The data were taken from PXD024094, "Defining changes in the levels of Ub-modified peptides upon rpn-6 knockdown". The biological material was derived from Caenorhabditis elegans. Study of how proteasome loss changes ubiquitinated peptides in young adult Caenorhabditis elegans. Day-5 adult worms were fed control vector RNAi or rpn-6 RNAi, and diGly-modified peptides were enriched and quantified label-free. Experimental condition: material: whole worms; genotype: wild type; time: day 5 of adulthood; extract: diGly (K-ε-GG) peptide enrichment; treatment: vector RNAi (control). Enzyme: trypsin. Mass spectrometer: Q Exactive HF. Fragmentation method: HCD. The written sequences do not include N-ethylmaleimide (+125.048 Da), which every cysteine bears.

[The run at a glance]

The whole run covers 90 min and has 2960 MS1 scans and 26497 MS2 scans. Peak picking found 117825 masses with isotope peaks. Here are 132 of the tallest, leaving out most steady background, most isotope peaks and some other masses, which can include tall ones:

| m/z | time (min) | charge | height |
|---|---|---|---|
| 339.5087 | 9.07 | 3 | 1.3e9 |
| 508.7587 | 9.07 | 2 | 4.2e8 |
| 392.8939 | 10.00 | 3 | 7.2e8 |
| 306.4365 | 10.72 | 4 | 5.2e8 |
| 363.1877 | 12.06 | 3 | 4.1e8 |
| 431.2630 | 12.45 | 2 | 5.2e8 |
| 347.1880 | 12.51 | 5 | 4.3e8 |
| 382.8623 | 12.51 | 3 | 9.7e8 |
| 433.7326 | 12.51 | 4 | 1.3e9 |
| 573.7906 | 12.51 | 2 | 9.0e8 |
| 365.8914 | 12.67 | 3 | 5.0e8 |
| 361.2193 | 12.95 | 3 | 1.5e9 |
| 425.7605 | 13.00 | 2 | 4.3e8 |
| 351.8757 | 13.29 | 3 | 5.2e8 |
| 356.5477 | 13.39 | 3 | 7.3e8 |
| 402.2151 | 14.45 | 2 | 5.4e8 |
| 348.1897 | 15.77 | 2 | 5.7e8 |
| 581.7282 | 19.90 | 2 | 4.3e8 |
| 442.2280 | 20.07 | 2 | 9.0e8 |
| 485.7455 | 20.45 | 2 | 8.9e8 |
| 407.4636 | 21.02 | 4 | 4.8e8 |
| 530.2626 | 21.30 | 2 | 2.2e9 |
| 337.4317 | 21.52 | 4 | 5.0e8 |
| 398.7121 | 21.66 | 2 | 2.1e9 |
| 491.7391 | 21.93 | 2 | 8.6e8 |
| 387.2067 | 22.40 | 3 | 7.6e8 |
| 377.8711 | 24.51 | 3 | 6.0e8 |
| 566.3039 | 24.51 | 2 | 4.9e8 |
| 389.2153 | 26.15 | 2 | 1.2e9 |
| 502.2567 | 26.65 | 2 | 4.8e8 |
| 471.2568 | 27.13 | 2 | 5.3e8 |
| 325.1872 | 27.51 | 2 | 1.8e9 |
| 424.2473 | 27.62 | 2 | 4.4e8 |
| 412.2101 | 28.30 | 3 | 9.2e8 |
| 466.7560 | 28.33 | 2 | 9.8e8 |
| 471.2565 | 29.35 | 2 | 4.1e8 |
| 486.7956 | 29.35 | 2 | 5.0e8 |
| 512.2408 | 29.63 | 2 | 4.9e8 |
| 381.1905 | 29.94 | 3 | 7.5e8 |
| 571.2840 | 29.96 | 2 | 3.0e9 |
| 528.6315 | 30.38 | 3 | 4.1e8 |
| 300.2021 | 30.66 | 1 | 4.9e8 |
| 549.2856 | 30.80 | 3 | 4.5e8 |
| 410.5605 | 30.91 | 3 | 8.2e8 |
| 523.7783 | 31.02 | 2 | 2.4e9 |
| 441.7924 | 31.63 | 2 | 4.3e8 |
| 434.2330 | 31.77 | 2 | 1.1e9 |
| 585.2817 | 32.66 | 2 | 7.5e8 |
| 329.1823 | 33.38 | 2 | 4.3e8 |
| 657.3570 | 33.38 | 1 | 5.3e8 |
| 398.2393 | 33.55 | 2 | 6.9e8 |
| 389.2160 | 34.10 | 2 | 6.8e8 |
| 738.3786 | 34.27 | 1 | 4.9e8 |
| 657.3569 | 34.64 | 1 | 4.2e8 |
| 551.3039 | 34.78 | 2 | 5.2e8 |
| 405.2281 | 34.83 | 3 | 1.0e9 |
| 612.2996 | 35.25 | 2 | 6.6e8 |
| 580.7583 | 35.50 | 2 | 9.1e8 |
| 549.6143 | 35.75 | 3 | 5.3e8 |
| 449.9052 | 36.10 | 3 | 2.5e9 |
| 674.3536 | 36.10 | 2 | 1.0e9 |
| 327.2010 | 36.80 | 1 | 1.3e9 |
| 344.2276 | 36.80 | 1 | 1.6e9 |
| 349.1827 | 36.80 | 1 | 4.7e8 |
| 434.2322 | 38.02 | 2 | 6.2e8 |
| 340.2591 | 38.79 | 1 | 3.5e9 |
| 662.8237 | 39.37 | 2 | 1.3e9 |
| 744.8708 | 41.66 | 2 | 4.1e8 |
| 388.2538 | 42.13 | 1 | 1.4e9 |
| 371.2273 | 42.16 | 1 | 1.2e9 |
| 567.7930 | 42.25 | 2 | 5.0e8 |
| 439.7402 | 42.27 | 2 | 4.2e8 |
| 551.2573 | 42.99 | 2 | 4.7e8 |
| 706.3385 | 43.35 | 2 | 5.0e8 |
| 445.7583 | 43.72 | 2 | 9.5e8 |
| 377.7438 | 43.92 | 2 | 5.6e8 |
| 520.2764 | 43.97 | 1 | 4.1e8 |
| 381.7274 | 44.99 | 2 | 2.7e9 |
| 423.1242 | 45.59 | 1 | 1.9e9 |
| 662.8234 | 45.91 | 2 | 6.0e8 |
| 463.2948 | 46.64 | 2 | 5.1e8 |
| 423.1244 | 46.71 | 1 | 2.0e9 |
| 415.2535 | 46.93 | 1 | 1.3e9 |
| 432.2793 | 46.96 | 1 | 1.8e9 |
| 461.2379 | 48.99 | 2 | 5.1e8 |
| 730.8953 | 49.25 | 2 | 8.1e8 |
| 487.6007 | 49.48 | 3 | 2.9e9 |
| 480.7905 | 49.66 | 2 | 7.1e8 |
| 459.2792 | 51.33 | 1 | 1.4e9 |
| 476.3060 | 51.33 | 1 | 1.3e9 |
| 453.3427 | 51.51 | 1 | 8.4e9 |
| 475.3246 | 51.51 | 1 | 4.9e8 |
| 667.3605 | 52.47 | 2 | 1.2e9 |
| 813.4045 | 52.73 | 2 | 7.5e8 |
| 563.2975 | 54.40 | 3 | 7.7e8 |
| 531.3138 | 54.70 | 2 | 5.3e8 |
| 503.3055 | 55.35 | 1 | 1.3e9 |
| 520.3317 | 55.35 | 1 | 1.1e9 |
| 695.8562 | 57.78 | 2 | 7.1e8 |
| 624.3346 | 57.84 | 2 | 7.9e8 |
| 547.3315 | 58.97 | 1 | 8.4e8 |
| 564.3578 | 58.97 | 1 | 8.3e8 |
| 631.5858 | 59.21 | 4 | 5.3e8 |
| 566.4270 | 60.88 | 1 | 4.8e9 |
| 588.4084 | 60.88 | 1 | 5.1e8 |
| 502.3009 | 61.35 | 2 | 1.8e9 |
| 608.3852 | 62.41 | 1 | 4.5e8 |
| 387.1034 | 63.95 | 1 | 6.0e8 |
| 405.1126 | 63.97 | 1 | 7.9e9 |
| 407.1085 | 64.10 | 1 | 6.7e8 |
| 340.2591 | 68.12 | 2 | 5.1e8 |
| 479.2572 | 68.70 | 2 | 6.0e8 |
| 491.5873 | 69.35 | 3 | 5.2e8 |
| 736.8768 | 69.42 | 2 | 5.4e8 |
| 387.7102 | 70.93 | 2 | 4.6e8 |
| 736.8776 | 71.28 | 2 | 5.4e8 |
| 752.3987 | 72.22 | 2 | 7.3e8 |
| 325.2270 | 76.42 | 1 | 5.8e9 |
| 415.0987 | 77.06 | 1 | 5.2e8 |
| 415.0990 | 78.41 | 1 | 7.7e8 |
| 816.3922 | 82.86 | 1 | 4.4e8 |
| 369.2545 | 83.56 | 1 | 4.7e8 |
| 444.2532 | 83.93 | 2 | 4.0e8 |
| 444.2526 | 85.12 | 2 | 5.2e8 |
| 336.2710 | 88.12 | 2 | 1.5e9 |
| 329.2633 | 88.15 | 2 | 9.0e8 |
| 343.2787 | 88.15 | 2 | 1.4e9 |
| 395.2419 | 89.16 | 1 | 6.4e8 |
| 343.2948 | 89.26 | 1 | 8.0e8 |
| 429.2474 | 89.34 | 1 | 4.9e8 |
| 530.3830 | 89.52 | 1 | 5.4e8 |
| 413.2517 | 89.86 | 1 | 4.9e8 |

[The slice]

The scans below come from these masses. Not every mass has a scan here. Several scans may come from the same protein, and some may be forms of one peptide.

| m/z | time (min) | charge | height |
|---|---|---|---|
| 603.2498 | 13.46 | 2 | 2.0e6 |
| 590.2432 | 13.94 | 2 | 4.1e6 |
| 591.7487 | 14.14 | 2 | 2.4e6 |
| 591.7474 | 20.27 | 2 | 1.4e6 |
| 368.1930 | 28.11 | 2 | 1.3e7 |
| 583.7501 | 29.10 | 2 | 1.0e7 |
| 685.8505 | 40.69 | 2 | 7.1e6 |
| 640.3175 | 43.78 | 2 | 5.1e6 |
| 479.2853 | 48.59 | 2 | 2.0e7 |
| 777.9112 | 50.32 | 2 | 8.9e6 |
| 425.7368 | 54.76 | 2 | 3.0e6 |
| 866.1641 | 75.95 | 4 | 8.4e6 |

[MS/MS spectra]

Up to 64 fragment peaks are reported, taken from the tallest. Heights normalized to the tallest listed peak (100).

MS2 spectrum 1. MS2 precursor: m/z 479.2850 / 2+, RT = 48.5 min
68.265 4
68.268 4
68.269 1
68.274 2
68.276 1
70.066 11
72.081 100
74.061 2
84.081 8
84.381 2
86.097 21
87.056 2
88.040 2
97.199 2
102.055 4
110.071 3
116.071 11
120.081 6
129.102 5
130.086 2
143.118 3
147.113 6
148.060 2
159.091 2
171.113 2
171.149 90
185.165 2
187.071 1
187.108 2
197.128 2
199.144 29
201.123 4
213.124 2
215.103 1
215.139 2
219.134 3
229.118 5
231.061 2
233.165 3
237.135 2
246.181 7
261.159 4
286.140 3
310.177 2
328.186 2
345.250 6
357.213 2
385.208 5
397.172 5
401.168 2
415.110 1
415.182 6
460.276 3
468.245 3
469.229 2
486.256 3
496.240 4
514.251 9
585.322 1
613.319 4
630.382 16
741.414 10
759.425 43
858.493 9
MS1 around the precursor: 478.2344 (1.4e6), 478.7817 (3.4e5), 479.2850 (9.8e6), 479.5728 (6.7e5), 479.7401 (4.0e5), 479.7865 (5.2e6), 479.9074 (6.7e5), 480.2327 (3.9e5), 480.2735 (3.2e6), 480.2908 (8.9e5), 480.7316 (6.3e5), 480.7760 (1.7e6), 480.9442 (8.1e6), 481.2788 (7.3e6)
Fragment matches: imm(V) = 72.081, a2 = 171.149, y7 = 759.425, b2 = 199.144, imm(L/I) = 86.097, y6 = 630.382, y7-H2O = 741.414, y8 = 858.493, imm(K-NH3) = 84.081, y2 = 246.181, y1 = 147.113, y3 = 345.250, int. EGLD = 415.182, y1-H2O = 129.102, int. VE = 229.118, b4 = 385.208, int. VE-CO = 201.123, imm(E) = 102.055, b6 = 613.319, y4 = 460.276, int. VEG = 286.140, int. GL-CO = 143.118, int. DV-CO = 187.108, imm(D) = 88.040, b3 = 328.186, y1-NH3 = 130.086, b3-H2O = 310.177, int. GL = 171.113, a4 = 357.213, int. DV = 215.103, int. EG = 187.071, a6 = 585.322
Candidate peptides:
#1 VVEGLDVVK - very strong, 99%
Protein: Peptidyl-prolyl cis-trans isomerase 3 (cyn-3, P52011)

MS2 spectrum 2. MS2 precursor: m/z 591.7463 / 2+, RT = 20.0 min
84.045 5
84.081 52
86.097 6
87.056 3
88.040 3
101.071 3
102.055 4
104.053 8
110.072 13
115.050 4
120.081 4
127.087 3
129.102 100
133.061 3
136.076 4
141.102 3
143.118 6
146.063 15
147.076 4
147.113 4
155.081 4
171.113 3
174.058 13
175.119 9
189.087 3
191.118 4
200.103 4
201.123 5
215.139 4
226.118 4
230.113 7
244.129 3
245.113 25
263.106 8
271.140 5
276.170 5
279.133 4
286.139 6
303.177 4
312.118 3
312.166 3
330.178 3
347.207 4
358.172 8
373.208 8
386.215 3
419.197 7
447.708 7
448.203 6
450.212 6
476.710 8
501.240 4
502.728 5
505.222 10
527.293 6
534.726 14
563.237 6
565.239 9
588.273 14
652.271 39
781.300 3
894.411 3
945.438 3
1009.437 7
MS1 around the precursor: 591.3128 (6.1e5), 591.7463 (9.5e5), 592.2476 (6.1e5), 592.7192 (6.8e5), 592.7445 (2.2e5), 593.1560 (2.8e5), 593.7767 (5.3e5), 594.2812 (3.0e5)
Fragment matches: y5 = 652.271, a1 = 146.063, y5-CH4SO = 588.273, b1 = 174.058, y7++ = 505.222, y1 = 175.119, y4 = 565.239, imm(M) = 104.053, y6++ = 447.708, y7 = 1009.437, y3 = 450.212, imm(Q-NH3) = 84.045, y4-CH4SO = 501.240, y2 = 303.177, y7-CH4SO = 945.438, y6 = 894.411, imm(D) = 88.040, imm(Q) = 101.071, y3-CH4SO = 386.215
Candidate peptides:
#1 (+42.01)-MDK(+114.04)SDM(+15.99)QR - very strong, 99%
Protein: G protein gamma domain-containing protein (gpc-2, G5ECT6)

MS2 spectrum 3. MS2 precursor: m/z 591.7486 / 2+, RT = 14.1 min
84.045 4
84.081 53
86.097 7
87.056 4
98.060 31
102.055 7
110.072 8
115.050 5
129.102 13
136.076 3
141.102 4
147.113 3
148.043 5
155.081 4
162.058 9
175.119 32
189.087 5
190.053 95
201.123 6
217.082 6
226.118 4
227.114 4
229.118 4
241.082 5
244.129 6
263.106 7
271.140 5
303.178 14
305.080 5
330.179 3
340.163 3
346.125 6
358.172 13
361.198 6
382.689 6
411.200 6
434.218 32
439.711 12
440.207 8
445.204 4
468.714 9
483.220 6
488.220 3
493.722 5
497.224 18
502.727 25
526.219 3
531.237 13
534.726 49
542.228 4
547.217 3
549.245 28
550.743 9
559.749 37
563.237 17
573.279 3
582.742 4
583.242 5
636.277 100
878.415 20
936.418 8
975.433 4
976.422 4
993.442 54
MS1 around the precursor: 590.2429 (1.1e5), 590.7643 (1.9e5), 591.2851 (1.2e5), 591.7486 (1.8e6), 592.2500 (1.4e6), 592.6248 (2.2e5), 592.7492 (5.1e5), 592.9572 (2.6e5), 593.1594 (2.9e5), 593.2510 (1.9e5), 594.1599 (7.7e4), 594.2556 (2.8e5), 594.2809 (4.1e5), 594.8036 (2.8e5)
Fragment matches: y5 = 636.277, b1 = 190.053, y7 = 993.442, parent-CH4SO++ = 559.749, y3 = 434.218, y1 = 175.119, y4 = 549.245, y6 = 878.415, y7++ = 497.224, y2 = 303.178, int. DK(+114.04) = 358.172, y4-H2O = 531.237, y6++ = 439.711, a1 = 162.058, b3-CH4SO = 483.220, b2 = 305.080, b2-CH4SO = 241.082, parent-H2O++ isotope = 583.242, imm(Q-NH3) = 84.045, y7-NH3 = 976.422, y7-H2O = 975.433, parent-H2O++ = 582.742, int. DK(+114.04)S = 445.204, b3 = 547.217, int. K(+114.04)S = 330.179, y7-H2O++ = 488.220
Candidate peptides:
#1 (+42.01)-M(+15.99)DK(+114.04)SDMQR - very strong, 99%
Protein: G protein gamma domain-containing protein (gpc-2, G5ECT6)

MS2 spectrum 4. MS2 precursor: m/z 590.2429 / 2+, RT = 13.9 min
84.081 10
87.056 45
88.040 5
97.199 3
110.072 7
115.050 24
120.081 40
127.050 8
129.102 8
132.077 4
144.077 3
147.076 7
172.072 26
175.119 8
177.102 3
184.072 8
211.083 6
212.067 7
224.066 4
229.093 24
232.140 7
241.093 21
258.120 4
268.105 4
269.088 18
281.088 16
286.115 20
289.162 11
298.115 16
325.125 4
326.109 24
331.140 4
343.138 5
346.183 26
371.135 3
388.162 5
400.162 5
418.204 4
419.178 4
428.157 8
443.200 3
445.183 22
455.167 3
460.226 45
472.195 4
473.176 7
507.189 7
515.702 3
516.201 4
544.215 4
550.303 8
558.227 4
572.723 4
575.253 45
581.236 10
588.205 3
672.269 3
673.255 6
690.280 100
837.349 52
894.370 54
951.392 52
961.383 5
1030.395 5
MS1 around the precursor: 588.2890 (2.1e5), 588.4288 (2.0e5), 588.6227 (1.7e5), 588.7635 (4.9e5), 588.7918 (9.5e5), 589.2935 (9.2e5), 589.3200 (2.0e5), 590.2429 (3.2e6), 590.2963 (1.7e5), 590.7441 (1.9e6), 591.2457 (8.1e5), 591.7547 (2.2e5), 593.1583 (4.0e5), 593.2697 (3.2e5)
Fragment matches: y7 = 690.280, y9 = 894.370, y8 = 837.349, y10 = 951.392, y5 = 460.226, y6 = 575.253, a2 = 87.056, imm(F) = 120.081, y4 = 346.183, int. GN = 172.072, b2 = 115.050, b3 = 229.093, b5-NH3 = 326.109, b4 = 286.115, b4-NH3 = 269.088, y3 = 289.162, parent-H2O++ = 581.236, y1 = 175.119, b3-NH3 = 212.067, y2 = 232.140, b6-NH3 = 473.176, y7-NH3 = 673.255, b3-H2O = 211.083, imm(D) = 88.040, b5 = 343.138, y6-NH3 = 558.227, b4-H2O = 268.105, y8++ = 419.178, b6-H2O = 472.195, b5-H2O = 325.125, a4 = 258.120, b7-NH3 = 588.205, y5-NH3 = 443.200, y7-H2O = 672.269, int. GN-CO = 144.077
Candidate peptides:
#1 GGNGGFDDNGGGR - very strong, 99%
Protein: Glycine Rich Secreted Protein (grsp-4, P91207)

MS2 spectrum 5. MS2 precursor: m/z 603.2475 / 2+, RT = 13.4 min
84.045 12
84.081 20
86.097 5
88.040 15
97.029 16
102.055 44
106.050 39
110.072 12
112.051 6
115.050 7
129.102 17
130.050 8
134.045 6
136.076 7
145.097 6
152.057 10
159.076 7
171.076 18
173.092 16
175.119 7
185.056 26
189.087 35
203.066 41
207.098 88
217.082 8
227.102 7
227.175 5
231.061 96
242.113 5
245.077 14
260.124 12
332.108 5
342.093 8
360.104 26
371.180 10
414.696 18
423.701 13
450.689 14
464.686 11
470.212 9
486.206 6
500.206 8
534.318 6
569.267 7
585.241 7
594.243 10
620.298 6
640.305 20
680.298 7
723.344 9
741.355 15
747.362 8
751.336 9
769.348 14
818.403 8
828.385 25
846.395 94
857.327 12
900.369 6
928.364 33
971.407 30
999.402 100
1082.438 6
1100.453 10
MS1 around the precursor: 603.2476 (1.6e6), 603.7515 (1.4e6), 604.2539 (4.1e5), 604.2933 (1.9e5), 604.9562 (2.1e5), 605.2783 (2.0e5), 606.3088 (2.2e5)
Fragment matches: b9 = 999.402, b2 = 231.061, y8 = 846.395, y2 = 207.098, imm(E) = 102.055, a2 = 203.066, y1 = 106.050, y2-H2O = 189.087, b8 = 928.364, a9 = 971.407, b3 = 360.104, y8-H2O = 828.385, int. PERDAA = 640.305, y8-H2O++ = 414.696, int. AT = 173.092, a1 = 88.040, int. DE = 245.077, y8++ = 423.701, imm(E-H2O) = 84.045, b7 = 857.327, y3-H2O = 260.124, b8++ = 464.686, b10 = 1100.453, parent-H2O++ = 594.243, int. DE-CO = 217.082, b3-H2O = 342.093, b9++ = 500.206, int. PERDA = 569.267, int. EP = 227.102, int. AT-CO = 145.097, y6 = 620.298, b10-H2O = 1082.438, a8 = 900.369, a3 = 332.108
Candidate peptides:
#1 DDEPERDAATS - very strong, 99%
Protein: DAF-16/FOXO Controlled, germline Tumor affecting (dct-16, Q9XX57)

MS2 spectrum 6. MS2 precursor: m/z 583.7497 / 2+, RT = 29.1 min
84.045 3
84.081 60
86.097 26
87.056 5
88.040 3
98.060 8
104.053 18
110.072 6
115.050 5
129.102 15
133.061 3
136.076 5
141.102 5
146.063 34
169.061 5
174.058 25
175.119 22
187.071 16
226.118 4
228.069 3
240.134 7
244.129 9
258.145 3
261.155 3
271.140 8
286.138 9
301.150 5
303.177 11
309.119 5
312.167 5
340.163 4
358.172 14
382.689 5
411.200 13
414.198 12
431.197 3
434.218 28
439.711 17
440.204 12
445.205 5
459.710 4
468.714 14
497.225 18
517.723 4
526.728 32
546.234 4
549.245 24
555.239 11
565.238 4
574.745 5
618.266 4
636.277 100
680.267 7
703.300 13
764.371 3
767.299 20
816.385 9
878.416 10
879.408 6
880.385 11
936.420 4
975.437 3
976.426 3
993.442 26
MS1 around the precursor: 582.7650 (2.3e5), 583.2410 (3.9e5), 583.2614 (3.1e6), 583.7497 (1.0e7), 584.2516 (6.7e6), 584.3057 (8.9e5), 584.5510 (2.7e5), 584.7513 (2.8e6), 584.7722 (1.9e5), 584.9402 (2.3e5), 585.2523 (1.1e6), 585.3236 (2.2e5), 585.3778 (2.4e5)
Relative to scan 2, the neutral mass is about 15.99 Da lighter. Recurring here: scan 2's b1, y1 and y2. Moved by the same mass, divided by the ion's charge: that scan's y3 to 434.218, y4 to 549.245, y5 to 636.277, y6 to 878.416, y6++ to 439.711.
Fragment matches: y5 = 636.277, a1 = 146.063, y3 = 434.218, y7 = 993.442, b1 = 174.058, y4 = 549.245, y1 = 175.119, y7++ = 497.225, imm(M) = 104.053, y6++ = 439.711, int. DK(+114.04) = 358.172, y2 = 303.177, y6 = 878.416, int. DK(+114.04)S = 445.205, parent-H2O++ = 574.745, y6-NH3++ = 431.197, imm(Q-NH3) = 84.045, imm(D) = 88.040, y7-H2O = 975.437
Candidate peptides:
#1 (+42.01)-MDK(+114.04)SDMQR - very strong, 99%
Protein: G protein gamma domain-containing protein (gpc-2, G5ECT6)

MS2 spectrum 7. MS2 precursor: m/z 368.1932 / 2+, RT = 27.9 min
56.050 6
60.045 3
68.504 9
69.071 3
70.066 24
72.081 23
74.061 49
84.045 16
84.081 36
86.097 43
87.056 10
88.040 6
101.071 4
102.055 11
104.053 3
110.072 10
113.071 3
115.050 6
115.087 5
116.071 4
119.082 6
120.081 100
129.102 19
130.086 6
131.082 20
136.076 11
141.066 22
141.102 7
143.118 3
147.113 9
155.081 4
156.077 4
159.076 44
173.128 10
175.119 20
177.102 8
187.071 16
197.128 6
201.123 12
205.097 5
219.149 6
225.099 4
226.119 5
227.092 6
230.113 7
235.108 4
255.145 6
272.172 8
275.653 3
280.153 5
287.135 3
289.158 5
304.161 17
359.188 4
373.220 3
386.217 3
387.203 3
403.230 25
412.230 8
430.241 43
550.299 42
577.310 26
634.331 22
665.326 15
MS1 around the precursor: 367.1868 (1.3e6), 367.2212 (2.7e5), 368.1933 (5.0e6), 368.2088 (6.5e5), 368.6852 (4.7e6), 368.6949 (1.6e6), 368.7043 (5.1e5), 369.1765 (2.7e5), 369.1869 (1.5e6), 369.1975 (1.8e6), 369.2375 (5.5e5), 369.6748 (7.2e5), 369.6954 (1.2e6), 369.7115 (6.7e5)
Fragment matches: imm(F) = 120.081, a1 = 74.061, b2 = 159.076, y4 = 430.241, y5 = 577.310, imm(P) = 70.066, y6 = 634.331, b2-H2O = 141.066, y1 = 175.119, a2 = 131.082, int. GF-CO = 177.102, y2 = 272.172, y4-H2O = 412.230, y2-NH3 = 255.145, y5-H2O++ = 280.153, y5++ = 289.158, int. GF = 205.097, parent-H2O++ = 359.188, y3 = 373.220
Candidate peptides:
#1 TGFGTPR - very strong, 99%
Protein: CaLponIn-liKe proteins (clik-3, O61848)

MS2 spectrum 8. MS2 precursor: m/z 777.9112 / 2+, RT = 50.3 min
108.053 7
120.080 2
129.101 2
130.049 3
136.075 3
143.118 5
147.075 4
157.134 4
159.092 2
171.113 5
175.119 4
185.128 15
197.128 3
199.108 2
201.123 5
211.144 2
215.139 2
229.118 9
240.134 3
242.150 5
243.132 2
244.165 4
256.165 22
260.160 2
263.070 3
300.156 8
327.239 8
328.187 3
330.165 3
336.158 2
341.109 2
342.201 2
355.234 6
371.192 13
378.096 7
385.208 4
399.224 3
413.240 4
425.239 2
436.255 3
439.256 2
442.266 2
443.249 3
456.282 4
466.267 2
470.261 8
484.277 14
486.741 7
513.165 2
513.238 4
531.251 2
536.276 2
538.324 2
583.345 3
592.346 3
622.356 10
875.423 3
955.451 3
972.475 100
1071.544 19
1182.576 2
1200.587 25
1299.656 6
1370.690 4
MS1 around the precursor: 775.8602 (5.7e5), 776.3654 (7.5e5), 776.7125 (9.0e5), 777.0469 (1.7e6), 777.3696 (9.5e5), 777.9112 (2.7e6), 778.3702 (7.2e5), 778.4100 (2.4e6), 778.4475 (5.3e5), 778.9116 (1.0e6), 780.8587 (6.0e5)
Fragment matches: y8 = 972.475, y10 = 1200.587, b3 = 256.165, y9 = 1071.544, b2 = 185.128, b5 = 484.277, int. EQL = 371.192, int. VE = 229.118, int. AVE = 300.156, a4 = 327.239, y8++ = 486.741, b4 = 355.234, y11 = 1299.656, int. AV-CO = 143.118, int. VE-CO = 201.123, int. AV = 171.113, int. QL = 242.150, a5 = 456.282, y12 = 1370.690, a2 = 157.134, y1 = 175.119, int. AVEV = 399.224, b6 = 583.345, y7 = 875.423, int. VP = 197.128, int. VEV = 328.187, y8-NH3 = 955.451, int. LE-CO = 215.139, int. LE = 243.132, y10-H2O = 1182.576, b5-H2O = 466.267, y9++ = 536.276, int. VEVP = 425.239
Candidate peptides:
#1 IAAVEVPSNEQLER - very strong, 99%
Protein: CaLponIn-liKe proteins (clik-3, O61848)

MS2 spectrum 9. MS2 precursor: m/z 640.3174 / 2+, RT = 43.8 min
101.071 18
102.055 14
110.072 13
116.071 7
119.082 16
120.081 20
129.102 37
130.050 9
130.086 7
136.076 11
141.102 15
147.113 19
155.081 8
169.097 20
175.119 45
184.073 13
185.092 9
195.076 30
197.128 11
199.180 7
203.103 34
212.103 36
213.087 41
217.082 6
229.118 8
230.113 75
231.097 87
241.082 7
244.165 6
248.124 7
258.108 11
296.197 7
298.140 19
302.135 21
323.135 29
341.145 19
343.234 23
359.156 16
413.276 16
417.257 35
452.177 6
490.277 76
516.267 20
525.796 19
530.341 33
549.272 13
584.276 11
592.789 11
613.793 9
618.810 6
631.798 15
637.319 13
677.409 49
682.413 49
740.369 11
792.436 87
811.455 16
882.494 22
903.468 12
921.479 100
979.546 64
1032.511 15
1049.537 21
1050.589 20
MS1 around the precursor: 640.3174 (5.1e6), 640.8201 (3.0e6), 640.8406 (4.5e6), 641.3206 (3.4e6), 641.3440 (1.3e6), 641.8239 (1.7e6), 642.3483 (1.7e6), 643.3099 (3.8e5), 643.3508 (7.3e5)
Fragment matches: y6 = 921.479, y5 = 792.436, b2 = 231.097, int. TQ = 230.113, y4 = 677.409, y1 = 175.119, b2-H2O = 213.087, int. TQ-H2O = 212.103, y2 = 417.257, a2 = 203.103, y3 = 530.341, y7 = 1049.537, imm(F) = 120.081, y7-H2O++ = 516.267, b3-H2O = 341.145, imm(Q) = 101.071, b3 = 359.156, y7-NH3 = 1032.511, parent-NH3++ = 631.798, a1 = 102.055, y6-H2O = 903.468, int. QE = 258.108, b1 = 130.050
Candidate peptides:
#1 (+42.01)-STQEDFLK(+114.04)R - very strong, 99%
Protein: Adenylyl cyclase-associated protein (cas-1, H2L023)

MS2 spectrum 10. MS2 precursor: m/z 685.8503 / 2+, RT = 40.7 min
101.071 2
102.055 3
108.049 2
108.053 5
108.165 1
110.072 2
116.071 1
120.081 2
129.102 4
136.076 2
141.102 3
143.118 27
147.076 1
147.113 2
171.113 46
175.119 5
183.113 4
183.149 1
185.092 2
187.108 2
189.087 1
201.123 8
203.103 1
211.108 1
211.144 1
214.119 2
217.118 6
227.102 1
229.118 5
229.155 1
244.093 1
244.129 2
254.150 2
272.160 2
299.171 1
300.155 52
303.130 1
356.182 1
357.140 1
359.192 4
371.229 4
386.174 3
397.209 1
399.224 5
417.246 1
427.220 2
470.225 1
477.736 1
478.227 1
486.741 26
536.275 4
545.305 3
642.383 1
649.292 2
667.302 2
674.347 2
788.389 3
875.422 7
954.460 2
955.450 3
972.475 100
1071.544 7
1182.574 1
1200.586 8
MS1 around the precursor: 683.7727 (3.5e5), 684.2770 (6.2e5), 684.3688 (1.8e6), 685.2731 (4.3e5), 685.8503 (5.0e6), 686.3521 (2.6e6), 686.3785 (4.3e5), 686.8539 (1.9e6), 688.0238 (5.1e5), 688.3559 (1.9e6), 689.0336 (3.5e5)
Relative to scan 8, the neutral mass is about 184.12 Da lighter. Shared peaks include scan 8's y1, y7, y8, y8++, y9, y9++ and y10. Moved by the same mass: scan 8's b4 to 171.113 (b2 here), b5 to 300.155 (b3 here), b6 to 399.224 (b4 here).
Fragment matches: y8 = 972.475, b3 = 300.155, b2 = 171.113, a2 = 143.118, y8++ = 486.741, y10 = 1200.586, int. VE-CO = 201.123, y9 = 1071.544, y7 = 875.422, int. VE = 229.118, b4 = 399.224, y1 = 175.119, a4 = 371.229, y9++ = 536.275, imm(E) = 102.055, y6 = 788.389, y8-NH3 = 955.450, y4 = 545.305, a3 = 272.160, b9 = 954.460, y5 = 674.347, int. PS = 185.092, imm(Q) = 101.071, y8-NH3++ = 478.227, int. NE = 244.093, y8-H2O++ = 477.736, int. VE-H2O = 211.108, y3 = 417.246, y10-H2O = 1182.574
Candidate peptides:
#1 AVEVPSNEQLER - very strong, 99%
Protein: CaLponIn-liKe proteins (clik-3, O61848)

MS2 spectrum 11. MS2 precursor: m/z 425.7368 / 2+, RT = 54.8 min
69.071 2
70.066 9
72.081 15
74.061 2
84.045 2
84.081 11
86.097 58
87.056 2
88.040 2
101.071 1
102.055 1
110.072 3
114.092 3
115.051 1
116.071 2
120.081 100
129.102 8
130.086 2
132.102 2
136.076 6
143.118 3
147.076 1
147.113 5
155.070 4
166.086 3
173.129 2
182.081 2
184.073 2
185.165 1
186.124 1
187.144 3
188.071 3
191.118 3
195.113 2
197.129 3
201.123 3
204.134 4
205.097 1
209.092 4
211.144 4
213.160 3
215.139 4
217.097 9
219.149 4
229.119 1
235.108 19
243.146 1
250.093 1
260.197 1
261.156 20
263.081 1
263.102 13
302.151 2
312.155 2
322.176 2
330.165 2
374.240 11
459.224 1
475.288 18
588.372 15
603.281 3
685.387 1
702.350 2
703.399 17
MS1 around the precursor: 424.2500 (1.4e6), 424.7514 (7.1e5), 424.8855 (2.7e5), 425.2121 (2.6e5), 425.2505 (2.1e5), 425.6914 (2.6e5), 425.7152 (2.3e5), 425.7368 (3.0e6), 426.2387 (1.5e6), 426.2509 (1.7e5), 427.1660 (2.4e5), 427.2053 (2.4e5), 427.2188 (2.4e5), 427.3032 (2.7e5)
Fragment matches: imm(F) = 120.081, imm(L/I) = 86.097, y3 = 261.156, a2 = 235.108, y5 = 475.288, y7 = 703.399, y6 = 588.372, b2 = 263.102, y4 = 374.240, imm(K-NH3) = 84.081, y1-H2O = 129.102, y1 = 147.113, int. IT = 215.139, y2 = 204.134, int. IT-CO = 187.144, int. DI-CO = 201.123, int. IT-H2O = 197.129, int. DIT = 330.165, imm(T) = 74.061, int. DIT-H2O = 312.155, y1-NH3 = 130.086, int. GG-CO = 87.056, imm(D) = 88.040, y3-H2O = 243.146, y7-H2O = 685.387, int. DI = 229.119, b4-H2O = 459.224, y2-H2O = 186.124, int. GG = 115.051
Candidate peptides:
#1 FDITIGGK - very strong, 99%
Protein: Peptidyl-prolyl cis-trans isomerase 3 (cyn-3, P52011) (or a close relative)

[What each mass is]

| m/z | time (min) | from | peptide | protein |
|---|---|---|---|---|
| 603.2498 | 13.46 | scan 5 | DDEPERDAATS | dct-16 |
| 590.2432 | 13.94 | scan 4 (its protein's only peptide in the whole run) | GGNGGFDDNGGGR | grsp-4 (rests on one peptide) |
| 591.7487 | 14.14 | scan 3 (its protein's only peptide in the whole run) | (+42.01)-M(+15.99)DK(+114.04)SDMQR | gpc-2 (rests on one peptide) |
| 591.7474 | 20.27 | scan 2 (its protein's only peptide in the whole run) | (+42.01)-MDK(+114.04)SDM(+15.99)QR | gpc-2 (rests on one peptide) |
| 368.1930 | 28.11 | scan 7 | TGFGTPR | clik-3 |
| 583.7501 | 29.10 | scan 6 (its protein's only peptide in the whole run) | (+42.01)-MDK(+114.04)SDMQR | gpc-2 (rests on one peptide) |
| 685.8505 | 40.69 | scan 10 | AVEVPSNEQLER | clik-3 |
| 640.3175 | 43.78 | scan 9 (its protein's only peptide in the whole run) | (+42.01)-STQEDFLK(+114.04)R | cas-1 (rests on one peptide) |
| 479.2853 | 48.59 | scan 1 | VVEGLDVVK | cyn-3 |
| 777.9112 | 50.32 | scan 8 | IAAVEVPSNEQLER | clik-3 |
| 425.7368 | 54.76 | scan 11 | FDITIGGK | cyn-3 (or a close relative) |
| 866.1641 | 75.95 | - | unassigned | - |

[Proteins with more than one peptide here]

- Scans 1 and 11: 2 peptides of Peptidyl-prolyl cis-trans isomerase 3 (cyn-3, P52011). These scans cover residues 8-15 and 139-147 of its 173 residues. 1 of the peptides could also come from a close relative.
- Scans 7, 8 and 10: 3 peptides of CaLponIn-liKe proteins (clik-3, O61848). These scans cover residues 16-29 and 163-169 of its 202 residues.